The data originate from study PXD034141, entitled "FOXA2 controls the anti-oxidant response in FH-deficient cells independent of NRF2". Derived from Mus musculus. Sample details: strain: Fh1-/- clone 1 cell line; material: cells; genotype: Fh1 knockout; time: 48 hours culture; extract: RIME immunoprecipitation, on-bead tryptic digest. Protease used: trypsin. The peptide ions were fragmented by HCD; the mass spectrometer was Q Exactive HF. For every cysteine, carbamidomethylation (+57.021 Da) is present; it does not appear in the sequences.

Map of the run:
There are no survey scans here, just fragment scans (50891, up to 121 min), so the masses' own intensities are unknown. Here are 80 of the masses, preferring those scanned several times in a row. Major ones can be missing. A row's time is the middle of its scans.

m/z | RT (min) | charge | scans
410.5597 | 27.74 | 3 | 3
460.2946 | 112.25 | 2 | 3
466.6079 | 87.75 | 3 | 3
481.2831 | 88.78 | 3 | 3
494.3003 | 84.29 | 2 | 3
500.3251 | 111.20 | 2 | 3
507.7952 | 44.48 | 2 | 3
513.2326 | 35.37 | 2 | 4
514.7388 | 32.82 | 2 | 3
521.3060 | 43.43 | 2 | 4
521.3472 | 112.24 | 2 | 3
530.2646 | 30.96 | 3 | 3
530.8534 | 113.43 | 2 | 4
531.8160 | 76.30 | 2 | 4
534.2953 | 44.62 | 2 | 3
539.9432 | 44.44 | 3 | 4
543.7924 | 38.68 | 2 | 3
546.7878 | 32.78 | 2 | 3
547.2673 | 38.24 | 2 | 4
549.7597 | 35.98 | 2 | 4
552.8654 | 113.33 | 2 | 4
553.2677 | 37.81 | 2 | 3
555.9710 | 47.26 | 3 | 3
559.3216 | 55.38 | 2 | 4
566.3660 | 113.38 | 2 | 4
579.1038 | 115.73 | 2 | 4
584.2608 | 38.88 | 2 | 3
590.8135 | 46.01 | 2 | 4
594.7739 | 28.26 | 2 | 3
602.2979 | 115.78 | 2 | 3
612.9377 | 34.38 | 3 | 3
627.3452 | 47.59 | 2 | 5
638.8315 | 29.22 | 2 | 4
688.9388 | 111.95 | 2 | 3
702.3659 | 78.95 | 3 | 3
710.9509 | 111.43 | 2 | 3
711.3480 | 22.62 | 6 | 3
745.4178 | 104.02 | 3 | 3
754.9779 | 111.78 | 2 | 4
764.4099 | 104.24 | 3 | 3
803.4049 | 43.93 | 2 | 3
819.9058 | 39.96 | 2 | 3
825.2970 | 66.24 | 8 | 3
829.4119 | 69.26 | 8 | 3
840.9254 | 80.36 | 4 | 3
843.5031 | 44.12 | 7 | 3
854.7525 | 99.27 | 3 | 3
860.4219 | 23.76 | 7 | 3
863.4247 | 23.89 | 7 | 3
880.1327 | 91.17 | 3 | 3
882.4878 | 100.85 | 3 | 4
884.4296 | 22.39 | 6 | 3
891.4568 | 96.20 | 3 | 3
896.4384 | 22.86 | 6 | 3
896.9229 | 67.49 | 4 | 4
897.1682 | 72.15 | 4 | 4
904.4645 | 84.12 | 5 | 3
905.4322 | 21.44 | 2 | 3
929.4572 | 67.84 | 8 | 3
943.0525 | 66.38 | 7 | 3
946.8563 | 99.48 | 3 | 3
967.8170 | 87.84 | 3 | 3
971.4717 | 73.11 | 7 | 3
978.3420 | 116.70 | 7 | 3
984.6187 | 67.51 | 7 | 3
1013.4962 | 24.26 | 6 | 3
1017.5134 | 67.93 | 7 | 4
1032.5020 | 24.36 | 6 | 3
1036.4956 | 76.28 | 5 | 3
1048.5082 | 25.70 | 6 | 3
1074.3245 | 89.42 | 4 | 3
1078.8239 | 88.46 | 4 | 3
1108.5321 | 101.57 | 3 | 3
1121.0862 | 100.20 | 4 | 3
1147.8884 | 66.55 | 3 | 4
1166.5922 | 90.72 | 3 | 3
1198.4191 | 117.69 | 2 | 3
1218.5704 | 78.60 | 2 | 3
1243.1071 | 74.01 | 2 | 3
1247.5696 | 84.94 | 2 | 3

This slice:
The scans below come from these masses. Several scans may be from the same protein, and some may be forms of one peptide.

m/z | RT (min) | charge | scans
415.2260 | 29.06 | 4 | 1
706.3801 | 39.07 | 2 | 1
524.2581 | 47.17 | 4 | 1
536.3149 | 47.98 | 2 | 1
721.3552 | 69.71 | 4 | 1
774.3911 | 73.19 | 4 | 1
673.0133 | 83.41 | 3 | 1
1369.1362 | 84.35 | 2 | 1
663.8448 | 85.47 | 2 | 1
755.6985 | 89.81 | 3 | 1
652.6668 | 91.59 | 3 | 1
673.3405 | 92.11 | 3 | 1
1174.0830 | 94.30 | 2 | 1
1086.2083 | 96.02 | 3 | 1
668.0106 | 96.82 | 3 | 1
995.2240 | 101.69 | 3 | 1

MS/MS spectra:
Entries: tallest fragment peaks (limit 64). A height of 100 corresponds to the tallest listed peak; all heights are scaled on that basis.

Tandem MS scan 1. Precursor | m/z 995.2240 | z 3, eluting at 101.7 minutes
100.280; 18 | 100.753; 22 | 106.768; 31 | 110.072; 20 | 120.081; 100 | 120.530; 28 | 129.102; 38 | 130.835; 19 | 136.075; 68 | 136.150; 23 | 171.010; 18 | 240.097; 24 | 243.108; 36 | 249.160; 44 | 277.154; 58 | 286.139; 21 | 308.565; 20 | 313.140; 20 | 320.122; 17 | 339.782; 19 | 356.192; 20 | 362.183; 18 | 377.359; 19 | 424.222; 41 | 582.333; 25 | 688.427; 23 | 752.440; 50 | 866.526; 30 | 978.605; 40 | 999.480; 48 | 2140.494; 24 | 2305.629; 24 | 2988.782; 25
Rank 1: LYFLNQLGDLSLSAAQSALLLGIGLQHK
Est. probability: 60%
Source protein: RNA cytidine acetyltransferase (Nat10, Q8K224), if the peptide is right
Fragment assignments:
100.280; 18 unknown | 100.753; 22 unknown | 106.768; 31 unknown | 110.072; 20 imm H | 120.081; 100 imm F | 120.530; 28 unknown | 129.102; 38 y1-H2O | 130.835; 19 unknown | 136.075; 68 imm Y | 136.150; 23 unknown | 171.010; 18 unknown | 240.097; 24 unknown | 243.108; 36 int(NQ) | 249.160; 44 a2 | 277.154; 58 b2 | 286.139; 21 int(LGD) | 308.565; 20 unknown | 313.140; 20 unknown | 320.122; 17 unknown | 339.782; 19 unknown | 356.192; 20 int(LNQ) | 362.183; 18 unknown | 377.359; 19 unknown | 424.222; 41 b3 | 582.333; 25 y5 | 688.427; 23 unknown | 752.440; 50 y7 | 866.526; 30 unknown | 978.605; 40 y9 | 999.480; 48 unknown | 2140.494; 24 unknown | 2305.629; 24 unknown | 2988.782; 25 unknown

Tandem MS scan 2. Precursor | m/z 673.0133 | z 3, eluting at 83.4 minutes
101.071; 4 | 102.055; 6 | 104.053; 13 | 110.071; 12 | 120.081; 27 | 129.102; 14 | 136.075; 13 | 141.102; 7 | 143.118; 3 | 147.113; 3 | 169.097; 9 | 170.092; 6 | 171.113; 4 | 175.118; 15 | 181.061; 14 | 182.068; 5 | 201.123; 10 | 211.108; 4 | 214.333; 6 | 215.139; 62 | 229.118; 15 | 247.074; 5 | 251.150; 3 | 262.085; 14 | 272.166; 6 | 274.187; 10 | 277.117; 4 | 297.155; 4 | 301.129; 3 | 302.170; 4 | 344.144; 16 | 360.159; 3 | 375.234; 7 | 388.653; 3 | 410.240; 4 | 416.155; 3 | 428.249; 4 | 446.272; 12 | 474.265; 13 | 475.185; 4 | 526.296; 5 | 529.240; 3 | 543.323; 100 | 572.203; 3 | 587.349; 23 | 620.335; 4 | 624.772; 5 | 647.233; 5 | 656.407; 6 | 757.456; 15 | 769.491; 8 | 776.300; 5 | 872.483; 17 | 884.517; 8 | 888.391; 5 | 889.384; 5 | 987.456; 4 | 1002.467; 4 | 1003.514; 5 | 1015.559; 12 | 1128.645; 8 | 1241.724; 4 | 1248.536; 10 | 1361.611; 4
Rank 1: NM[+15.9949]VDYHLIMDLIPAISR
Est. probability: 99%
Source protein: RNA cytidine acetyltransferase (Nat10, Q8K224)
Fragment assignments:
101.071; 4 unknown | 102.055; 6 unknown | 104.053; 13 imm M | 110.071; 12 imm H | 120.081; 27 unknown | 129.102; 14 unknown | 136.075; 13 imm Y | 141.102; 7 int(PA-CO) | 143.118; 3 unknown | 147.113; 3 unknown | 169.097; 9 int(PA) | 170.092; 6 unknown | 171.113; 4 unknown | 175.118; 15 y1 | 181.061; 14 unknown | 182.068; 5 unknown | 201.123; 10 int(IS) | 211.108; 4 unknown | 214.333; 6 unknown | 215.139; 62 unknown | 229.118; 15 int(DL) | 247.074; 5 int(MD) | 251.150; 3 int(HL) | 262.085; 14 b2 | 272.166; 6 y5²⁺ | 274.187; 10 unknown | 277.117; 4 unknown | 297.155; 4 b3-CH4SO | 301.129; 3 int(YH) | 302.170; 4 unknown | 344.144; 16 unknown | 360.159; 3 int(IMD) | 375.234; 7 y3 | 388.653; 3 b6²⁺ | 410.240; 4 unknown | 416.155; 3 int(DYH) | 428.249; 4 unknown | 446.272; 12 y4 | 474.265; 13 unknown | 475.185; 4 unknown | 526.296; 5 y5-NH3 | 529.240; 3 int(DYHL) | 543.323; 100 y5 | 572.203; 3 unknown | 587.349; 23 unknown | 620.335; 4 unknown | 624.772; 5 b10²⁺ | 647.233; 5 unknown | 656.407; 6 y6 | 757.456; 15 unknown | 769.491; 8 y7 | 776.300; 5 b6 | 872.483; 17 unknown | 884.517; 8 y8 | 888.391; 5 unknown | 889.384; 5 b7 | 987.456; 4 unknown | 1002.467; 4 b8 | 1003.514; 5 unknown | 1015.559; 12 y9 | 1128.645; 8 y10 | 1241.724; 4 y11 | 1248.536; 10 b10 | 1361.611; 4 b11

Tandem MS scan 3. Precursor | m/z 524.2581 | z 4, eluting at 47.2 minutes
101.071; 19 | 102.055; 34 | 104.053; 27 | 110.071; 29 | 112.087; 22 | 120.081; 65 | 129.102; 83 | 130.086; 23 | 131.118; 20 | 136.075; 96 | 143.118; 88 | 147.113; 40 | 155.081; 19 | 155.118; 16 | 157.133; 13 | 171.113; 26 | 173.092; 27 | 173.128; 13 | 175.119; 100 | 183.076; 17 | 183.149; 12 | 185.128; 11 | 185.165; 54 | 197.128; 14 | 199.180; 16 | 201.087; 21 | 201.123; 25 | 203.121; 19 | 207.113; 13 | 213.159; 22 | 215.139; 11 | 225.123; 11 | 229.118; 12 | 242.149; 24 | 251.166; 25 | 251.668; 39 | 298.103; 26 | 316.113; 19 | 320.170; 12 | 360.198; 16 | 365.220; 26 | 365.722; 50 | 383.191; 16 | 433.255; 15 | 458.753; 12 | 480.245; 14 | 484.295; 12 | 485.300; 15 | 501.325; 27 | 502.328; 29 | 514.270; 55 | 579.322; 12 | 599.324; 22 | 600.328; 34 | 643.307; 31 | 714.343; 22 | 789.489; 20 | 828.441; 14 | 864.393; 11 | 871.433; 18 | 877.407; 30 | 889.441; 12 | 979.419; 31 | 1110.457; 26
Rank 1: QKAEMALLVMDEEEDSKK
Est. probability: 60%
Source protein: ESF1 homolog (Esf1, Q3V1V3), if the peptide is right
Fragment assignments:
101.071; 19 a1 | 102.055; 34 imm E | 104.053; 27 imm M | 110.071; 29 unknown | 112.087; 22 unknown | 120.081; 65 b2-H2O²⁺ | 129.102; 83 y1-H2O | 130.086; 23 y1-NH3 | 131.118; 20 unknown | 136.075; 96 unknown | 143.118; 88 unknown | 147.113; 40 y1 | 155.081; 19 unknown | 155.118; 16 unknown | 157.133; 13 unknown | 171.113; 26 unknown | 173.092; 27 unknown | 173.128; 13 unknown | 175.119; 100 unknown | 183.076; 17 unknown | 183.149; 12 unknown | 185.128; 11 unknown | 185.165; 54 unknown | 197.128; 14 unknown | 199.180; 16 unknown | 201.087; 21 unknown | 201.123; 25 unknown | 203.121; 19 unknown | 207.113; 13 unknown | 213.159; 22 unknown | 215.139; 11 unknown | 225.123; 11 unknown | 229.118; 12 unknown | 242.149; 24 unknown | 251.166; 25 unknown | 251.668; 39 unknown | 298.103; 26 unknown | 316.113; 19 unknown | 320.170; 12 unknown | 360.198; 16 unknown | 365.220; 26 unknown | 365.722; 50 unknown | 383.191; 16 unknown | 433.255; 15 unknown | 458.753; 12 unknown | 480.245; 14 unknown | 484.295; 12 unknown | 485.300; 15 unknown | 501.325; 27 unknown | 502.328; 29 unknown | 514.270; 55 unknown | 579.322; 12 unknown | 599.324; 22 unknown | 600.328; 34 unknown | 643.307; 31 unknown | 714.343; 22 unknown | 789.489; 20 unknown | 828.441; 14 unknown | 864.393; 11 y7 | 871.433; 18 unknown | 877.407; 30 unknown | 889.441; 12 unknown | 979.419; 31 y8 | 1110.457; 26 y9

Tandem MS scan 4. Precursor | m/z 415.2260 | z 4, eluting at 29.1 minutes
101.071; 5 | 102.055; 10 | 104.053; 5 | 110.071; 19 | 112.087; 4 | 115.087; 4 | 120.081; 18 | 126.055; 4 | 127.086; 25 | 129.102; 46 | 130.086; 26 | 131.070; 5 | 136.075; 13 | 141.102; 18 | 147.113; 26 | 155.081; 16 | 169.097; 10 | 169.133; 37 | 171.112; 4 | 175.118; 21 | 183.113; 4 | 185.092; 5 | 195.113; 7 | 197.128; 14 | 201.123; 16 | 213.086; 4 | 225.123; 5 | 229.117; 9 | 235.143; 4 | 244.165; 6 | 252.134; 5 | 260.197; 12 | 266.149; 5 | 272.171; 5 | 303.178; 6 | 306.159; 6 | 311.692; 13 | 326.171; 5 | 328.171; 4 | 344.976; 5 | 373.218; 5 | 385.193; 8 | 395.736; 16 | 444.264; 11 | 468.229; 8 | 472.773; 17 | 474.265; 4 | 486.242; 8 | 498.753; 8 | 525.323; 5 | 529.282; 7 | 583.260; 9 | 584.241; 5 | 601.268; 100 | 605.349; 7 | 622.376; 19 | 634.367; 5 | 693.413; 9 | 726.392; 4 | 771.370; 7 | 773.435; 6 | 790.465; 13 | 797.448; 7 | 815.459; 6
Rank 1: RGGGGTDLGPPAPPRPR
Est. probability: 99%
Source protein: 7SK snRNA methylphosphate capping enzyme (Mepce, Q8K3A9)
Fragment assignments:
101.071; 5 unknown | 102.055; 10 unknown | 104.053; 5 unknown | 110.071; 19 unknown | 112.087; 4 imm R-NH3 | 115.087; 4 unknown | 120.081; 18 unknown | 126.055; 4 unknown | 127.086; 25 unknown | 129.102; 46 unknown | 130.086; 26 unknown | 131.070; 5 unknown | 136.075; 13 unknown | 141.102; 18 unknown | 147.113; 26 unknown | 155.081; 16 unknown | 169.097; 10 unknown | 169.133; 37 unknown | 171.112; 4 unknown | 175.118; 21 y1 | 183.113; 4 unknown | 185.092; 5 unknown | 195.113; 7 unknown | 197.128; 14 unknown | 201.123; 16 unknown | 213.086; 4 unknown | 225.123; 5 unknown | 229.117; 9 unknown | 235.143; 4 unknown | 244.165; 6 unknown | 252.134; 5 int(GPP) | 260.197; 12 unknown | 266.149; 5 int(PPA) | 272.171; 5 y2 | 303.178; 6 y5-NH3²⁺ | 306.159; 6 unknown | 311.692; 13 y5²⁺ | 326.171; 5 unknown | 328.171; 4 b4 | 344.976; 5 unknown | 373.218; 5 unknown | 385.193; 8 b5 | 395.736; 16 y7²⁺ | 444.264; 11 y8²⁺ | 468.229; 8 b6-H2O | 472.773; 17 y9²⁺ | 474.265; 4 unknown | 486.242; 8 b6 | 498.753; 8 unknown | 525.323; 5 y4 | 529.282; 7 unknown | 583.260; 9 b7-H2O | 584.241; 5 b7-NH3 | 601.268; 100 b7 | 605.349; 7 y5-NH3 | 622.376; 19 y5 | 634.367; 5 unknown | 693.413; 9 y6 | 726.392; 4 unknown | 771.370; 7 b9 | 773.435; 6 y7-NH3 | 790.465; 13 y7 | 797.448; 7 unknown | 815.459; 6 unknown

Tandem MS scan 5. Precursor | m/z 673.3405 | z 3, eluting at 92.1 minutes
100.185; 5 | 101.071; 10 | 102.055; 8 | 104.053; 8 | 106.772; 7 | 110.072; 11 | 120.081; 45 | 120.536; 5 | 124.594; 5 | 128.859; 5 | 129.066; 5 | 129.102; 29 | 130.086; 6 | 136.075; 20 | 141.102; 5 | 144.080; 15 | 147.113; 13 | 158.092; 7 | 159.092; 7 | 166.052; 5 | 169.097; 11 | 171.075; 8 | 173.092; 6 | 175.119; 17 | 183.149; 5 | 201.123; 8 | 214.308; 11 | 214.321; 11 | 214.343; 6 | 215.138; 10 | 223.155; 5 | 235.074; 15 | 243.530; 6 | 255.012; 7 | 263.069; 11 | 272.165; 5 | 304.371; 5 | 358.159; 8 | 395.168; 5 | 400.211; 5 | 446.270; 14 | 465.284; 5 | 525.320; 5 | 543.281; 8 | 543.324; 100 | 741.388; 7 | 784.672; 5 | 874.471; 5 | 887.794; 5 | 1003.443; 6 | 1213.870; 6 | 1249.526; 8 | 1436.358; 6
Relative to scan 2, the neutral mass is about 0.98 Da heavier. Shared peaks include scan 2's y1, y4, y5 and y5²⁺. Shifted by that mass: scan 2's b2 to 263.069, b8 to 1003.443, b10 to 1249.526.
Rank 1: N[+0.9840]M[+15.9949]VDYHLIMDLIPAISR
Est. probability: 80%
Source protein: RNA cytidine acetyltransferase (Nat10, Q8K224), if the peptide is right
Fragment assignments:
100.185; 5 unknown | 101.071; 10 unknown | 102.055; 8 unknown | 104.053; 8 imm M | 106.772; 7 unknown | 110.072; 11 imm H | 120.081; 45 unknown | 120.536; 5 unknown | 124.594; 5 unknown | 128.859; 5 unknown | 129.066; 5 unknown | 129.102; 29 unknown | 130.086; 6 unknown | 136.075; 20 imm Y | 141.102; 5 int(PA-CO) | 144.080; 15 unknown | 147.113; 13 unknown | 158.092; 7 y1-NH3 | 159.092; 7 unknown | 166.052; 5 unknown | 169.097; 11 int(PA) | 171.075; 8 unknown | 173.092; 6 unknown | 175.119; 17 y1 | 183.149; 5 unknown | 201.123; 8 int(IS) | 214.308; 11 unknown | 214.321; 11 unknown | 214.343; 6 unknown | 215.138; 10 unknown | 223.155; 5 unknown | 235.074; 15 a2 | 243.530; 6 unknown | 255.012; 7 unknown | 263.069; 11 b2 | 272.165; 5 y5²⁺ | 304.371; 5 unknown | 358.159; 8 unknown | 395.168; 5 unknown | 400.211; 5 unknown | 446.270; 14 y4 | 465.284; 5 unknown | 525.320; 5 y5-H2O | 543.281; 8 unknown | 543.324; 100 y5 | 741.388; 7 unknown | 784.672; 5 unknown | 874.471; 5 unknown | 887.794; 5 unknown | 1003.443; 6 b8 | 1213.870; 6 unknown | 1249.526; 8 b10 | 1436.358; 6 unknown

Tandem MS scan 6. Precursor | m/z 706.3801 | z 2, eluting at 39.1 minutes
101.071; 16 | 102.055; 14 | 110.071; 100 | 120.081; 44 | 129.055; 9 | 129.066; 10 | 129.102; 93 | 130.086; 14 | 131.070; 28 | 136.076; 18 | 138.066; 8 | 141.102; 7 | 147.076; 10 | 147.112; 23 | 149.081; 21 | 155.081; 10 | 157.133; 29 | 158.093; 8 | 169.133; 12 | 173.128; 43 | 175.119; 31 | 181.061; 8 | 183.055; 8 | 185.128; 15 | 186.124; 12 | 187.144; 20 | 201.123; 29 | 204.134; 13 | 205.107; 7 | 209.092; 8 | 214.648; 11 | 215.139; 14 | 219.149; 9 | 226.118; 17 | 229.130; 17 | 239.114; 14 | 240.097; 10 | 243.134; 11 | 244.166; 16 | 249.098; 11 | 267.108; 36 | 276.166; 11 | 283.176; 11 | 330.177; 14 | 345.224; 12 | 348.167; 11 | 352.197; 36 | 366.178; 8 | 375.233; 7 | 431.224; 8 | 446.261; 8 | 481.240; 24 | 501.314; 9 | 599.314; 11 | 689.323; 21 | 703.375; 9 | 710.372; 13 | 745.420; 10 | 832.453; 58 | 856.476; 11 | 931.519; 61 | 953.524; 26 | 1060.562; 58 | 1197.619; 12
Rank 1: TLHEVSLQESIR
Est. probability: 99%
Source protein: RNA cytidine acetyltransferase (Nat10, Q8K224)
Fragment assignments:
101.071; 16 imm Q | 102.055; 14 imm E | 110.071; 100 imm H | 120.081; 44 unknown | 129.055; 9 unknown | 129.066; 10 unknown | 129.102; 93 unknown | 130.086; 14 unknown | 131.070; 28 unknown | 136.076; 18 unknown | 138.066; 8 unknown | 141.102; 7 unknown | 147.076; 10 unknown | 147.112; 23 unknown | 149.081; 21 unknown | 155.081; 10 unknown | 157.133; 29 unknown | 158.093; 8 y1-NH3 | 169.133; 12 unknown | 173.128; 43 unknown | 175.119; 31 y1 | 181.061; 8 unknown | 183.055; 8 unknown | 185.128; 15 unknown | 186.124; 12 unknown | 187.144; 20 a2 | 201.123; 29 unknown | 204.134; 13 unknown | 205.107; 7 unknown | 209.092; 8 unknown | 214.648; 11 unknown | 215.139; 14 b2 | 219.149; 9 unknown | 226.118; 17 unknown | 229.130; 17 unknown | 239.114; 14 unknown | 240.097; 10 unknown | 243.134; 11 unknown | 244.166; 16 unknown | 249.098; 11 unknown | 267.108; 36 unknown | 276.166; 11 unknown | 283.176; 11 unknown | 330.177; 14 unknown | 345.224; 12 unknown | 348.167; 11 int(HEV-H2O) | 352.197; 36 b3 | 366.178; 8 int(HEV) | 375.233; 7 y3 | 431.224; 8 unknown | 446.261; 8 unknown | 481.240; 24 b4 | 501.314; 9 unknown | 599.314; 11 y10²⁺ | 689.323; 21 unknown | 703.375; 9 unknown | 710.372; 13 unknown | 745.420; 10 y6 | 832.453; 58 y7 | 856.476; 11 unknown | 931.519; 61 y8 | 953.524; 26 unknown | 1060.562; 58 y9 | 1197.619; 12 y10

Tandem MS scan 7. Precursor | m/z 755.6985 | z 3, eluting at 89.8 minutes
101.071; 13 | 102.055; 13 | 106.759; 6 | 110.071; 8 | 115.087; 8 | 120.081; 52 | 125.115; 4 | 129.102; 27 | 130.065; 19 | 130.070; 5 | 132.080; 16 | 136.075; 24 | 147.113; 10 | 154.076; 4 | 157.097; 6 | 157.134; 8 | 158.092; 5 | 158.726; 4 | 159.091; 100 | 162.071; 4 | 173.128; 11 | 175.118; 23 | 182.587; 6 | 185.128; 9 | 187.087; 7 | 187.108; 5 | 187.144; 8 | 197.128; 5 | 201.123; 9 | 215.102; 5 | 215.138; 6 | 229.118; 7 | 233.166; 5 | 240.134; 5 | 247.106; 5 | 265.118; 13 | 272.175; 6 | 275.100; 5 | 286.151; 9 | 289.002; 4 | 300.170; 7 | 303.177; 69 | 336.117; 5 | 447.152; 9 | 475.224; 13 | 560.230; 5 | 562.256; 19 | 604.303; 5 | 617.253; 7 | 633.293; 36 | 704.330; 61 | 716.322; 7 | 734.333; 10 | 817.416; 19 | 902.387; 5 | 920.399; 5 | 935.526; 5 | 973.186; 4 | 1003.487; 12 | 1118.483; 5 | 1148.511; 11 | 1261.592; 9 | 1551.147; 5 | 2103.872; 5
Rank 1: EYGDLGVEGVELWLAASGDQR selected as M+1
Est. probability: 99%
Source protein: WD repeat-containing protein 90 (Wdr90, Q6ZPG2)
Fragment assignments:
101.071; 13 imm Q | 102.055; 13 a1 | 106.759; 6 unknown | 110.071; 8 unknown | 115.087; 8 unknown | 120.081; 52 unknown | 125.115; 4 unknown | 129.102; 27 int(GV-CO) | 130.065; 19 unknown | 130.070; 5 unknown | 132.080; 16 unknown | 136.075; 24 imm Y | 147.113; 10 unknown | 154.076; 4 unknown | 157.097; 6 int(GV) | 157.134; 8 int(LA-CO) | 158.092; 5 y1-NH3 | 158.726; 4 unknown | 159.091; 100 imm W | 162.071; 4 unknown | 173.128; 11 unknown | 175.118; 23 y1 | 182.587; 6 unknown | 185.128; 9 int(LA) | 187.087; 7 unknown | 187.108; 5 unknown | 187.144; 8 unknown | 197.128; 5 unknown | 201.123; 9 int(DL-CO) | 215.102; 5 unknown | 215.138; 6 unknown | 229.118; 7 int(DL) | 233.166; 5 unknown | 240.134; 5 unknown | 247.106; 5 unknown | 265.118; 13 a2 | 272.175; 6 int(LW-CO) | 275.100; 5 b2-H2O | 286.151; 9 y2-NH3 | 289.002; 4 unknown | 300.170; 7 int(LW) | 303.177; 69 y2 | 336.117; 5 int(YGD) | 447.152; 9 b4-H2O | 475.224; 13 y4 | 560.230; 5 b5-H2O | 562.256; 19 y5 | 604.303; 5 unknown | 617.253; 7 b6-H2O | 633.293; 36 y6 | 704.330; 61 y7 | 716.322; 7 b7-H2O | 734.333; 10 b7 | 817.416; 19 y8 | 902.387; 5 b9-H2O | 920.399; 5 b9 | 935.526; 5 unknown | 973.186; 4 unknown | 1003.487; 12 y9 | 1118.483; 5 unknown | 1148.511; 11 b11 | 1261.592; 9 b12 | 1551.147; 5 unknown | 2103.872; 5 unknown

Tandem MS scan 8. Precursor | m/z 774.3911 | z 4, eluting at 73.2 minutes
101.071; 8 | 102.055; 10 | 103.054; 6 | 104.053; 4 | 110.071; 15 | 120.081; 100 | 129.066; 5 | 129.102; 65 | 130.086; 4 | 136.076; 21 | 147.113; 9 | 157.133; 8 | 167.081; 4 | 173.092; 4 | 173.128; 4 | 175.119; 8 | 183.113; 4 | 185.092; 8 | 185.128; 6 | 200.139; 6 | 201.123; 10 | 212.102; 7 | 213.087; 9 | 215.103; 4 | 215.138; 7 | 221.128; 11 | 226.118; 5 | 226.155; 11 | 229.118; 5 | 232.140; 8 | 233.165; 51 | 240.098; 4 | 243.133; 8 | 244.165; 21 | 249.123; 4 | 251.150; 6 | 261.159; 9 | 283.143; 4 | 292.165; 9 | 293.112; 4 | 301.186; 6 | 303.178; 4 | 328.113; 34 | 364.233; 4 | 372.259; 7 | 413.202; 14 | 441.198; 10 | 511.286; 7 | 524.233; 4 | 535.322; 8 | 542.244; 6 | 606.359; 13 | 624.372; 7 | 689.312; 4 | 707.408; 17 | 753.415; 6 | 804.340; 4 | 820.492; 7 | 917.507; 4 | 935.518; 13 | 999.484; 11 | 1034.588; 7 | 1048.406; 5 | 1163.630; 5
Rank 1: FIPDDITFDDEPKDVALEVDLTAYKPK
Est. probability: 90%
Source protein: ESF1 homolog (Esf1, Q3V1V3)
Fragment assignments:
101.071; 8 unknown | 102.055; 10 imm E | 103.054; 6 unknown | 104.053; 4 unknown | 110.071; 15 unknown | 120.081; 100 imm F | 129.066; 5 unknown | 129.102; 65 y1-H2O | 130.086; 4 y1-NH3 | 136.076; 21 imm Y | 147.113; 9 y1 | 157.133; 8 int(AL-CO) | 167.081; 4 unknown | 173.092; 4 int(TA) | 173.128; 4 unknown | 175.119; 8 unknown | 183.113; 4 unknown | 185.092; 8 int(PD-CO) | 185.128; 6 int(AL) | 200.139; 6 unknown | 201.123; 10 int(DI-CO) | 212.102; 7 unknown | 213.087; 9 int(PD) | 215.103; 4 int(DV) | 215.138; 7 int(IT) | 221.128; 11 int(TF-CO) | 226.118; 5 unknown | 226.155; 11 y2-H2O | 229.118; 5 int(DI) | 232.140; 8 unknown | 233.165; 51 a2 | 240.098; 4 unknown | 243.133; 8 int(LE) | 244.165; 21 y2 | 249.123; 4 int(TF) | 251.150; 6 unknown | 261.159; 9 b2 | 283.143; 4 unknown | 292.165; 9 int(YK) | 293.112; 4 unknown | 301.186; 6 unknown | 303.178; 4 unknown | 328.113; 34 int(PDD) | 364.233; 4 unknown | 372.259; 7 y3 | 413.202; 14 unknown | 441.198; 10 int(IPDD) | 511.286; 7 int(PKDVA) | 524.233; 4 unknown | 535.322; 8 y4 | 542.244; 6 int(PDDIT) | 606.359; 13 y5 | 624.372; 7 int(PKDVAL) | 689.312; 4 int(PDDITF) | 707.408; 17 y6 | 753.415; 6 unknown | 804.340; 4 unknown | 820.492; 7 y7 | 917.507; 4 y8-H2O | 935.518; 13 y8 | 999.484; 11 unknown | 1034.588; 7 y9 | 1048.406; 5 unknown | 1163.630; 5 y10

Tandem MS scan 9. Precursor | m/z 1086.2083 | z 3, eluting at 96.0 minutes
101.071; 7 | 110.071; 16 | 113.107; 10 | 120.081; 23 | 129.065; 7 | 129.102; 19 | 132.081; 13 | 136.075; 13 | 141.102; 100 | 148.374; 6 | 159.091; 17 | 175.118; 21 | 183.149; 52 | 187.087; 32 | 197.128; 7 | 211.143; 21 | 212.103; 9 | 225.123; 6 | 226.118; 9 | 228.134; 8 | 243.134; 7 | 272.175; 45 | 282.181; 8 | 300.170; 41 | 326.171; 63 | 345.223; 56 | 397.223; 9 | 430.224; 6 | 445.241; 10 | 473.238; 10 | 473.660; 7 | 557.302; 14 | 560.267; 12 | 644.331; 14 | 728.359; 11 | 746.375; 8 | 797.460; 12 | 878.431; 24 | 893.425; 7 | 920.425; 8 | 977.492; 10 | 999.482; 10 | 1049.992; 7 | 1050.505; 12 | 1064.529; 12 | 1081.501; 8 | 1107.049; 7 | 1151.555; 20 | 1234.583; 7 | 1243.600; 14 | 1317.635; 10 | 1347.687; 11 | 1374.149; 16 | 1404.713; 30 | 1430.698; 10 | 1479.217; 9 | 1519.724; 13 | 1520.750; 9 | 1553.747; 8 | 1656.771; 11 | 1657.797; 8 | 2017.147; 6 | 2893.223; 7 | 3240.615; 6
Rank 1: LWPLDFSSVLLEAEHDGPVSSVSFSPDGLR
Est. probability: 99%
Source protein: WD repeat-containing protein 90 (Wdr90, Q6ZPG2)
Fragment assignments:
101.071; 7 unknown | 110.071; 16 imm H | 113.107; 10 unknown | 120.081; 23 imm F | 129.065; 7 unknown | 129.102; 19 unknown | 132.081; 13 unknown | 136.075; 13 unknown | 141.102; 100 unknown | 148.374; 6 unknown | 159.091; 17 imm W | 175.118; 21 y1 | 183.149; 52 int(PL-CO) | 187.087; 32 unknown | 197.128; 7 int(PV) | 211.143; 21 int(PL) | 212.103; 9 unknown | 225.123; 6 int(LE-H2O) | 226.118; 9 unknown | 228.134; 8 unknown | 243.134; 7 int(LE) | 272.175; 45 a2 | 282.181; 8 unknown | 300.170; 41 b2 | 326.171; 63 int(PLD) | 345.223; 56 y3 | 397.223; 9 b3 | 430.224; 6 unknown | 445.241; 10 unknown | 473.238; 10 int(PLDF) | 473.660; 7 unknown | 557.302; 14 y5 | 560.267; 12 int(PLDFS) | 644.331; 14 y6 | 728.359; 11 unknown | 746.375; 8 unknown | 797.460; 12 unknown | 878.431; 24 y8 | 893.425; 7 y17²⁺ | 920.425; 8 y18-NH3²⁺ | 977.492; 10 y9 | 999.482; 10 unknown | 1049.992; 7 y20²⁺ | 1050.505; 12 unknown | 1064.529; 12 y10 | 1081.501; 8 unknown | 1107.049; 7 unknown | 1151.555; 20 y11 | 1234.583; 7 y24-NH3²⁺ | 1243.600; 14 unknown | 1317.635; 10 unknown | 1347.687; 11 y13 | 1374.149; 16 y26²⁺ | 1404.713; 30 y14 | 1430.698; 10 y27²⁺ | 1479.217; 9 y28²⁺ | 1519.724; 13 y15 | 1520.750; 9 unknown | 1553.747; 8 unknown | 1656.771; 11 y16 | 1657.797; 8 unknown | 2017.147; 6 unknown | 2893.223; 7 unknown | 3240.615; 6 unknown

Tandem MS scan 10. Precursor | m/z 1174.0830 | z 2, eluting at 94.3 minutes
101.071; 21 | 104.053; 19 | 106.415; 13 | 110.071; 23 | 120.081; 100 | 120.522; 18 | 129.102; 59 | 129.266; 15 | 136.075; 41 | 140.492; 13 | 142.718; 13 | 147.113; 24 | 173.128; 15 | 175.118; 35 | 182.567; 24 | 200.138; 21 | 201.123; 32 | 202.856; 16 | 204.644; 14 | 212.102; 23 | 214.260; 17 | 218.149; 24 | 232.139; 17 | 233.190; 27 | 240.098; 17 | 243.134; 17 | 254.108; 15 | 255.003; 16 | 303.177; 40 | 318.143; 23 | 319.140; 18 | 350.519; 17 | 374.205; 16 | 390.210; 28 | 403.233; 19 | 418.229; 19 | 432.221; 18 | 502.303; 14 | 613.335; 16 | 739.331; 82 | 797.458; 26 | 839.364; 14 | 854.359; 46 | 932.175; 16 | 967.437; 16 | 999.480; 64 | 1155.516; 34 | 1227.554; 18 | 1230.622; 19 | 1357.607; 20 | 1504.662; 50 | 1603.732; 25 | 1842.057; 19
Rank 1: SLLGPYLVFMASTIN[+0.9840]GYEGTGR
Est. probability: 99%
Source protein: RNA cytidine acetyltransferase (Nat10, Q8K224)
Fragment assignments:
101.071; 21 unknown | 104.053; 19 imm M | 106.415; 13 unknown | 110.071; 23 unknown | 120.081; 100 imm F | 120.522; 18 unknown | 129.102; 59 unknown | 129.266; 15 unknown | 136.075; 41 imm Y | 140.492; 13 unknown | 142.718; 13 unknown | 147.113; 24 unknown | 173.128; 15 a2 | 175.118; 35 y1 | 182.567; 24 unknown | 200.138; 21 unknown | 201.123; 32 b2 | 202.856; 16 unknown | 204.644; 14 unknown | 212.102; 23 unknown | 214.260; 17 unknown | 218.149; 24 unknown | 232.139; 17 y2 | 233.190; 27 unknown | 240.098; 17 unknown | 243.134; 17 unknown | 254.108; 15 unknown | 255.003; 16 unknown | 303.177; 40 unknown | 318.143; 23 int(GPY) | 319.140; 18 unknown | 350.519; 17 unknown | 374.205; 16 int(PYL) | 390.210; 28 y4 | 403.233; 19 unknown | 418.229; 19 unknown | 432.221; 18 unknown | 502.303; 14 unknown | 613.335; 16 b6-H2O | 739.331; 82 y7 | 797.458; 26 unknown | 839.364; 14 unknown | 854.359; 46 y8 | 932.175; 16 unknown | 967.437; 16 y9 | 999.480; 64 unknown | 1155.516; 34 y11 | 1227.554; 18 unknown | 1230.622; 19 unknown | 1357.607; 20 y13 | 1504.662; 50 y14 | 1603.732; 25 y15 | 1842.057; 19 unknown

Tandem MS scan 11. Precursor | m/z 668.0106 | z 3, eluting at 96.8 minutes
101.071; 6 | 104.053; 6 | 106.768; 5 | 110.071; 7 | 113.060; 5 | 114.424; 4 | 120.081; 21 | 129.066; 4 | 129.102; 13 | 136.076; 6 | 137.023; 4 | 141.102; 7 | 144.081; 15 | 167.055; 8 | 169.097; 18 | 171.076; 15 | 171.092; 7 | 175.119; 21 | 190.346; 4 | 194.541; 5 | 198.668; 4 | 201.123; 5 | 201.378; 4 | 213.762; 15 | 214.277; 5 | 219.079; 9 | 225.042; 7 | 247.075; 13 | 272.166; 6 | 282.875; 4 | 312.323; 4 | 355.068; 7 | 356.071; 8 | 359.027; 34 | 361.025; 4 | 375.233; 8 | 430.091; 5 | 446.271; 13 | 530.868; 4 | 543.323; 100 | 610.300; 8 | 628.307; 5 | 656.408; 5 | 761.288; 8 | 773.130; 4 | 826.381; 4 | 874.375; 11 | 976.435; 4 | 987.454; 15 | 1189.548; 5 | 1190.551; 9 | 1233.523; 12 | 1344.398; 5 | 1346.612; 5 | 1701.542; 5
Against scan 2, this peptide measures about 15.01 Da lighter. Recurring here: scan 2's y1, y3, y4, y5, y5²⁺ and y6. Moved by the same mass: that scan's b2 to 247.075, b6 to 761.288, b7 to 874.375, b8 to 987.454, b10 to 1233.523.
Rank 1: N[+0.9840]MVDYHLIMDLIPAISR
Est. probability: 99%
Source protein: RNA cytidine acetyltransferase (Nat10, Q8K224)
Fragment assignments:
101.071; 6 unknown | 104.053; 6 imm M | 106.768; 5 unknown | 110.071; 7 imm H | 113.060; 5 unknown | 114.424; 4 unknown | 120.081; 21 unknown | 129.066; 4 unknown | 129.102; 13 unknown | 136.076; 6 imm Y | 137.023; 4 unknown | 141.102; 7 int(PA-CO) | 144.081; 15 unknown | 167.055; 8 unknown | 169.097; 18 int(PA) | 171.076; 15 unknown | 171.092; 7 unknown | 175.119; 21 y1 | 190.346; 4 unknown | 194.541; 5 unknown | 198.668; 4 unknown | 201.123; 5 int(IS) | 201.378; 4 unknown | 213.762; 15 unknown | 214.277; 5 unknown | 219.079; 9 a2 | 225.042; 7 unknown | 247.075; 13 b2 | 272.166; 6 y5²⁺ | 282.875; 4 unknown | 312.323; 4 unknown | 355.068; 7 unknown | 356.071; 8 unknown | 359.027; 34 unknown | 361.025; 4 unknown | 375.233; 8 y3 | 430.091; 5 unknown | 446.271; 13 y4 | 530.868; 4 unknown | 543.323; 100 y5 | 610.300; 8 unknown | 628.307; 5 unknown | 656.408; 5 y6 | 761.288; 8 b6 | 773.130; 4 unknown | 826.381; 4 unknown | 874.375; 11 b7 | 976.435; 4 unknown | 987.454; 15 b8 | 1189.548; 5 unknown | 1190.551; 9 unknown | 1233.523; 12 b10 | 1344.398; 5 unknown | 1346.612; 5 b11 | 1701.542; 5 unknown

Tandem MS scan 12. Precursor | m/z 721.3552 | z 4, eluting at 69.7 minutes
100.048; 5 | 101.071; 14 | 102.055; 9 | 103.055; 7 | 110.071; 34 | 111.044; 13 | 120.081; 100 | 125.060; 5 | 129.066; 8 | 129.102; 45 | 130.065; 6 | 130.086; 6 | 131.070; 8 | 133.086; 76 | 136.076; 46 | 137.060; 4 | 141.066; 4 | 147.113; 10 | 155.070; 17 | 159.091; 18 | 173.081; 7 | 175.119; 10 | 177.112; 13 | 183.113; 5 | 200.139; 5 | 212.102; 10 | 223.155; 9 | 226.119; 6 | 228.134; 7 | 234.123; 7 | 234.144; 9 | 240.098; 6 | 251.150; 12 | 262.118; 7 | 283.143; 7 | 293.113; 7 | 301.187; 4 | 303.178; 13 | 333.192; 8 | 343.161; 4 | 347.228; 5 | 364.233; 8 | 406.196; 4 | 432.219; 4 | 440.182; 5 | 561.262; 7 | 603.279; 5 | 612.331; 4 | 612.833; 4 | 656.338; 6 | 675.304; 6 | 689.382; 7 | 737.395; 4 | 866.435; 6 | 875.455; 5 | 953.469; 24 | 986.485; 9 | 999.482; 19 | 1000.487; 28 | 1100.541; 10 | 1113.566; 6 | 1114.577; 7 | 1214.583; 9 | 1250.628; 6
Rank 1: LKDMDLSQYVIRGDDEEWNEVLSK
Est. probability: 90%
Source protein: RNA cytidine acetyltransferase (Nat10, Q8K224)
Fragment assignments:
100.048; 5 unknown | 101.071; 14 imm Q | 102.055; 9 imm E | 103.055; 7 unknown | 110.071; 34 unknown | 111.044; 13 unknown | 120.081; 100 unknown | 125.060; 5 unknown | 129.066; 8 unknown | 129.102; 45 y1-H2O | 130.065; 6 unknown | 130.086; 6 y1-NH3 | 131.070; 8 unknown | 133.086; 76 unknown | 136.076; 46 imm Y | 137.060; 4 unknown | 141.066; 4 unknown | 147.113; 10 y1 | 155.070; 17 unknown | 159.091; 18 imm W | 173.081; 7 unknown | 175.119; 10 unknown | 177.112; 13 unknown | 183.113; 5 unknown | 200.139; 5 unknown | 212.102; 10 unknown | 223.155; 9 unknown | 226.119; 6 unknown | 228.134; 7 unknown | 234.123; 7 unknown | 234.144; 9 y2 | 240.098; 6 unknown | 251.150; 12 unknown | 262.118; 7 unknown | 283.143; 7 unknown | 293.113; 7 unknown | 301.187; 4 unknown | 303.178; 13 unknown | 333.192; 8 unknown | 343.161; 4 unknown | 347.228; 5 y3 | 364.233; 8 unknown | 406.196; 4 unknown | 432.219; 4 unknown | 440.182; 5 unknown | 561.262; 7 unknown | 603.279; 5 b5 | 612.331; 4 unknown | 612.833; 4 unknown | 656.338; 6 unknown | 675.304; 6 unknown | 689.382; 7 y6 | 737.395; 4 unknown | 866.435; 6 unknown | 875.455; 5 y7 | 953.469; 24 unknown | 986.485; 9 y8-H2O | 999.482; 19 unknown | 1000.487; 28 unknown | 1100.541; 10 unknown | 1113.566; 6 unknown | 1114.577; 7 unknown | 1214.583; 9 unknown | 1250.628; 6 unknown

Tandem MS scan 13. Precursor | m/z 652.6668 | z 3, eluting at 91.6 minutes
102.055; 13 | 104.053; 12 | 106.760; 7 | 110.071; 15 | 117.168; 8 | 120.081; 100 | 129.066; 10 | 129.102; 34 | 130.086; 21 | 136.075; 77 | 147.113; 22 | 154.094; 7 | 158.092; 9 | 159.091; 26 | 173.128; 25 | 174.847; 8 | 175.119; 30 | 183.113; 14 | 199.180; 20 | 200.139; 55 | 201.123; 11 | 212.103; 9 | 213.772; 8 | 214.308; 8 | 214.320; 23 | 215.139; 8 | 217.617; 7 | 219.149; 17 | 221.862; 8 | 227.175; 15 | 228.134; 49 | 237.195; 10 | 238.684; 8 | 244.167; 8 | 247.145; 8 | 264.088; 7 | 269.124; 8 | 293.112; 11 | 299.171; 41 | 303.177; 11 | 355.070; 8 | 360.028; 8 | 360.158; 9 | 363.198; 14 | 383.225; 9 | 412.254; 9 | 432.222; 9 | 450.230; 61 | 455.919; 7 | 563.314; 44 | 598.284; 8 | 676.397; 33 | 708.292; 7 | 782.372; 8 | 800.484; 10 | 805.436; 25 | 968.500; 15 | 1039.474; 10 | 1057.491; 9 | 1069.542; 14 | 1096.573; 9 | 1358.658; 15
Rank 1: NLALWSMATYELLSSTR
Est. probability: 99%
Source protein: WD repeat-containing protein 90 (Wdr90, Q6ZPG2)
Fragment assignments:
102.055; 13 imm E | 104.053; 12 imm M | 106.760; 7 unknown | 110.071; 15 unknown | 117.168; 8 unknown | 120.081; 100 unknown | 129.066; 10 unknown | 129.102; 34 unknown | 130.086; 21 unknown | 136.075; 77 imm Y | 147.113; 22 unknown | 154.094; 7 unknown | 158.092; 9 y1-NH3 | 159.091; 26 imm W | 173.128; 25 int(LS-CO) | 174.847; 8 unknown | 175.119; 30 y1 | 183.113; 14 int(LS-H2O) | 199.180; 20 int(LL-CO) | 200.139; 55 a2 | 201.123; 11 int(LS) | 212.103; 9 unknown | 213.772; 8 unknown | 214.308; 8 unknown | 214.320; 23 unknown | 215.139; 8 unknown | 217.617; 7 unknown | 219.149; 17 unknown | 221.862; 8 unknown | 227.175; 15 int(LL) | 228.134; 49 b2 | 237.195; 10 unknown | 238.684; 8 unknown | 244.167; 8 unknown | 247.145; 8 unknown | 264.088; 7 unknown | 269.124; 8 unknown | 293.112; 11 int(YE) | 299.171; 41 b3 | 303.177; 11 unknown | 355.070; 8 unknown | 360.028; 8 unknown | 360.158; 9 unknown | 363.198; 14 y3 | 383.225; 9 unknown | 412.254; 9 b4 | 432.222; 9 y4-H2O | 450.230; 61 y4 | 455.919; 7 unknown | 563.314; 44 y5 | 598.284; 8 unknown | 676.397; 33 y6 | 708.292; 7 unknown | 782.372; 8 unknown | 800.484; 10 unknown | 805.436; 25 y7 | 968.500; 15 y8 | 1039.474; 10 unknown | 1057.491; 9 unknown | 1069.542; 14 y9 | 1096.573; 9 unknown | 1358.658; 15 y12

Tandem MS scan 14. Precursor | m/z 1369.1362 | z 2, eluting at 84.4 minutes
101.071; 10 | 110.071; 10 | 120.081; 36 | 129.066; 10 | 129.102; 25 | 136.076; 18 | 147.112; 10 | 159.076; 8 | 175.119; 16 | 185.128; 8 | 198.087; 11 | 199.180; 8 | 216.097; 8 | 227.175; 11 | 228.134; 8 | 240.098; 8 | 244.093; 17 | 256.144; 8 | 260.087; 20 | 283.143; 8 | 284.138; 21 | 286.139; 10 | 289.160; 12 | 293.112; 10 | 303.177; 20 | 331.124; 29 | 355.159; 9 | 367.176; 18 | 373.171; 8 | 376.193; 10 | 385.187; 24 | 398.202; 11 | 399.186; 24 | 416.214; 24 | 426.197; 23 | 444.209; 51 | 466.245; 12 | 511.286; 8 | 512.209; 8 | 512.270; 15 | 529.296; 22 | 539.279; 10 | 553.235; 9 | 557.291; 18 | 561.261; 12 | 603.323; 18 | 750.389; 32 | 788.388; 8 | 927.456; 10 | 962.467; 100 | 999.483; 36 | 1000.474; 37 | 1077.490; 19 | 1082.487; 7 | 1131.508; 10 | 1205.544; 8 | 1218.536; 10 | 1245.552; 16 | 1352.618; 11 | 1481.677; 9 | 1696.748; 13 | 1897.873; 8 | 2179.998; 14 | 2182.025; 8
Rank 1: ASGDLIPWTVSEQFQDPDFGGLSGGR selected as M+1
Est. probability: 85%
Source protein: RNA cytidine acetyltransferase (Nat10, Q8K224)
Fragment assignments:
101.071; 10 imm Q | 110.071; 10 unknown | 120.081; 36 imm F | 129.066; 10 unknown | 129.102; 25 unknown | 136.076; 18 unknown | 147.112; 10 unknown | 159.076; 8 b2 | 175.119; 16 y1 | 185.128; 8 unknown | 198.087; 11 b3-H2O | 199.180; 8 int(LI-CO) | 216.097; 8 b3 | 227.175; 11 int(LI) | 228.134; 8 int(GGL) | 240.098; 8 unknown | 244.093; 17 int(QD) | 256.144; 8 int(PW-CO) | 260.087; 20 int(SGD) | 283.143; 8 unknown | 284.138; 21 int(PW) | 286.139; 10 int(GDL) | 289.160; 12 y3 | 293.112; 10 unknown | 303.177; 20 unknown | 331.124; 29 b4 | 355.159; 9 unknown | 367.176; 18 int(PWT-H2O) | 373.171; 8 int(SGDL) | 376.193; 10 y4 | 385.187; 24 int(PWT) | 398.202; 11 unknown | 399.186; 24 unknown | 416.214; 24 a5 | 426.197; 23 b5-H2O | 444.209; 51 b5 | 466.245; 12 unknown | 511.286; 8 unknown | 512.209; 8 unknown | 512.270; 15 unknown | 529.296; 22 a6 | 539.279; 10 b6-H2O | 553.235; 9 unknown | 557.291; 18 b6 | 561.261; 12 unknown | 603.323; 18 y7 | 750.389; 32 y8 | 788.388; 8 unknown | 927.456; 10 unknown | 962.467; 100 y10 | 999.483; 36 unknown | 1000.474; 37 unknown | 1077.490; 19 y11 | 1082.487; 7 unknown | 1131.508; 10 unknown | 1205.544; 8 y12 | 1218.536; 10 unknown | 1245.552; 16 unknown | 1352.618; 11 y13 | 1481.677; 9 unknown | 1696.748; 13 y16 | 1897.873; 8 unknown | 2179.998; 14 y20 | 2182.025; 8 unknown

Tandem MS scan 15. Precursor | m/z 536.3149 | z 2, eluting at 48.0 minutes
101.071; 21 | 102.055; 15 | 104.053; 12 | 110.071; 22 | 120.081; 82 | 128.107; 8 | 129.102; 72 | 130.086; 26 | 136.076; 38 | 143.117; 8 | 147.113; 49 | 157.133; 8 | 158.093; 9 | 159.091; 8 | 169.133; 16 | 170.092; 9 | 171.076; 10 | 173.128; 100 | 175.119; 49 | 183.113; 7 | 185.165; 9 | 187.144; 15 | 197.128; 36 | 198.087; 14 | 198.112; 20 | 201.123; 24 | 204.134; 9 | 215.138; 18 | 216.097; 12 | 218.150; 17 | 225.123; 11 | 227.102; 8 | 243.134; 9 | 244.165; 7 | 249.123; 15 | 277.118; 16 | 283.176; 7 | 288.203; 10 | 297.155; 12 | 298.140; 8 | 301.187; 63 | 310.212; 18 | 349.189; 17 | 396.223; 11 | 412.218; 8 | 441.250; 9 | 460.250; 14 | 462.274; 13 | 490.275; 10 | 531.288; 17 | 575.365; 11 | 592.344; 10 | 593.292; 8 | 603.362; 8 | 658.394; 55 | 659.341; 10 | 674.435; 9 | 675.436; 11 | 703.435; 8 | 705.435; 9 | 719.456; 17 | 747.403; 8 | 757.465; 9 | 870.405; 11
Rank 1: QSVVPVIMAK
Est. probability: 99%
Source protein: ESF1 homolog (Esf1, Q3V1V3)
Fragment assignments:
101.071; 21 a1 | 102.055; 15 unknown | 104.053; 12 imm M | 110.071; 22 unknown | 120.081; 82 unknown | 128.107; 8 unknown | 129.102; 72 y1-H2O | 130.086; 26 y1-NH3 | 136.076; 38 unknown | 143.117; 8 unknown | 147.113; 49 y1 | 157.133; 8 unknown | 158.093; 9 unknown | 159.091; 8 unknown | 169.133; 16 unknown | 170.092; 9 unknown | 171.076; 10 unknown | 173.128; 100 unknown | 175.119; 49 unknown | 183.113; 7 unknown | 185.165; 9 unknown | 187.144; 15 unknown | 197.128; 36 unknown | 198.087; 14 b2-H2O | 198.112; 20 unknown | 201.123; 24 y2-NH3 | 204.134; 9 unknown | 215.138; 18 unknown | 216.097; 12 b2 | 218.150; 17 y2 | 225.123; 11 unknown | 227.102; 8 unknown | 243.134; 9 unknown | 244.165; 7 unknown | 249.123; 15 unknown | 277.118; 16 unknown | 283.176; 7 unknown | 288.203; 10 unknown | 297.155; 12 b3-H2O | 298.140; 8 b3-NH3 | 301.187; 63 unknown | 310.212; 18 int(PVI) | 349.189; 17 y3 | 396.223; 11 b4-H2O | 412.218; 8 unknown | 441.250; 9 int(PVIM) | 460.250; 14 unknown | 462.274; 13 y4 | 490.275; 10 unknown | 531.288; 17 unknown | 575.365; 11 unknown | 592.344; 10 b6-H2O | 593.292; 8 unknown | 603.362; 8 unknown | 658.394; 55 y6 | 659.341; 10 unknown | 674.435; 9 unknown | 675.436; 11 unknown | 703.435; 8 unknown | 705.435; 9 b7-H2O | 719.456; 17 unknown | 747.403; 8 unknown | 757.465; 9 y7 | 870.405; 11 unknown

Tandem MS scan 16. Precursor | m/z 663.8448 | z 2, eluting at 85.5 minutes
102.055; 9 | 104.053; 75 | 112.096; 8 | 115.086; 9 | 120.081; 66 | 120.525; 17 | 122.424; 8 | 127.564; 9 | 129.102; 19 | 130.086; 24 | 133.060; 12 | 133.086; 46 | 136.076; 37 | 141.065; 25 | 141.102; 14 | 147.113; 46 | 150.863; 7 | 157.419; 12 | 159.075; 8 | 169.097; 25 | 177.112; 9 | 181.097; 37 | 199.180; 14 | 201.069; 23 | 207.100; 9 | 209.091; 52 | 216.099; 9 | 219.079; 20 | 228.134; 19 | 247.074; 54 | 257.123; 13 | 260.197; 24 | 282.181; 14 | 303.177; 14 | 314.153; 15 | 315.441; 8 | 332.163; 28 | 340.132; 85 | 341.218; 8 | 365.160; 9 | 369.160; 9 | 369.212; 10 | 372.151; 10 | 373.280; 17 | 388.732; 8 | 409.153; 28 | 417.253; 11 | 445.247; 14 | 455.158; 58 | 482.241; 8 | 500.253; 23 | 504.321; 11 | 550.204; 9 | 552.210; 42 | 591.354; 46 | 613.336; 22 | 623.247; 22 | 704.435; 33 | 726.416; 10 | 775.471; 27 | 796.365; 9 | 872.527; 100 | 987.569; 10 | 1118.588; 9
Rank 1: [-17.0265]-QPMDPALSMLIK
Est. probability: 99%
Source protein: ESF1 homolog (Esf1, Q3V1V3)
Fragment assignments:
102.055; 9 unknown | 104.053; 75 imm M | 112.096; 8 unknown | 115.086; 9 unknown | 120.081; 66 unknown | 120.525; 17 unknown | 122.424; 8 unknown | 127.564; 9 unknown | 129.102; 19 y1-H2O | 130.086; 24 y1-NH3 | 133.060; 12 unknown | 133.086; 46 unknown | 136.076; 37 unknown | 141.065; 25 unknown | 141.102; 14 int(PA-CO) | 147.113; 46 y1 | 150.863; 7 unknown | 157.419; 12 unknown | 159.075; 8 unknown | 169.097; 25 int(PA) | 177.112; 9 unknown | 181.097; 37 a2 | 199.180; 14 unknown | 201.069; 23 int(SM-H2O) | 207.100; 9 unknown | 209.091; 52 b2 | 216.099; 9 unknown | 219.079; 20 int(SM) | 228.134; 19 unknown | 247.074; 54 int(MD) | 257.123; 13 unknown | 260.197; 24 y2 | 282.181; 14 int(PAL) | 303.177; 14 unknown | 314.153; 15 int(LSM-H2O) | 315.441; 8 unknown | 332.163; 28 int(LSM) | 340.132; 85 b3 | 341.218; 8 unknown | 365.160; 9 unknown | 369.160; 9 unknown | 369.212; 10 int(PALS) | 372.151; 10 unknown | 373.280; 17 y3 | 388.732; 8 unknown | 409.153; 28 unknown | 417.253; 11 unknown | 445.247; 14 int(LSML) | 455.158; 58 b4 | 482.241; 8 unknown | 500.253; 23 int(PALSM) | 504.321; 11 y4 | 550.204; 9 unknown | 552.210; 42 b5 | 591.354; 46 y5 | 613.336; 22 int(PALSML) | 623.247; 22 b6 | 704.435; 33 y6 | 726.416; 10 unknown | 775.471; 27 y7 | 796.365; 9 unknown | 872.527; 100 y8 | 987.569; 10 unknown | 1118.588; 9 y10

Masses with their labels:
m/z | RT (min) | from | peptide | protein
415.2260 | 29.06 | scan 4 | RGGGGTDLGPPAPPRPR | Mepce
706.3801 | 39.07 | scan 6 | TLHEVSLQESIR | Nat10
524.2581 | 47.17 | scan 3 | QKAEMALLVMDEEEDSKK (uncertain) | Esf1, if the peptide is right
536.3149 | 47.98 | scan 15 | QSVVPVIMAK | Esf1
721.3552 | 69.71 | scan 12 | LKDMDLSQYVIRGDDEEWNEVLSK | Nat10
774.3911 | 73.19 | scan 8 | FIPDDITFDDEPKDVALEVDLTAYKPK | Esf1
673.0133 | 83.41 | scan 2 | NM[+15.9949]VDYHLIMDLIPAISR | Nat10
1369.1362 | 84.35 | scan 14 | ASGDLIPWTVSEQFQDPDFGGLSGGR selected as M+1 | Nat10
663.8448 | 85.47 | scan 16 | [-17.0265]-QPMDPALSMLIK | Esf1
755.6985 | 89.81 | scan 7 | EYGDLGVEGVELWLAASGDQR selected as M+1 | Wdr90
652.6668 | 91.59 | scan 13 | NLALWSMATYELLSSTR | Wdr90
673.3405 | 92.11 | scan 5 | N[+0.9840]M[+15.9949]VDYHLIMDLIPAISR (uncertain) | Nat10, if the peptide is right
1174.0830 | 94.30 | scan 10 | SLLGPYLVFMASTIN[+0.9840]GYEGTGR | Nat10
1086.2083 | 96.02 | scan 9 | LWPLDFSSVLLEAEHDGPVSSVSFSPDGLR | Wdr90
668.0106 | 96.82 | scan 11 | N[+0.9840]MVDYHLIMDLIPAISR | Nat10
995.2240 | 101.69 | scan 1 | LYFLNQLGDLSLSAAQSALLLGIGLQHK (uncertain) | Nat10, if the peptide is right

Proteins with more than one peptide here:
- Scans 2, 6, 10, 11, 12 and 14: 5 peptides of RNA cytidine acetyltransferase (Nat10, Q8K224). These scans cover residues 400-421, 459-470, 600-625, 831-847 and 955-978 of its 1024 residues. Scans 1 and 5 may belong here too.
- Scans 7, 9 and 13: 3 peptides of WD repeat-containing protein 90 (Wdr90, Q6ZPG2). These scans cover residues 705-734, 1355-1371 and 1706-1726 of its 1874 residues.
- Scans 8, 15 and 16: 3 peptides of ESF1 homolog (Esf1, Q3V1V3). These scans cover residues 213-222, 463-489 and 816-827 of its 845 residues. Scan 3 may belong here too.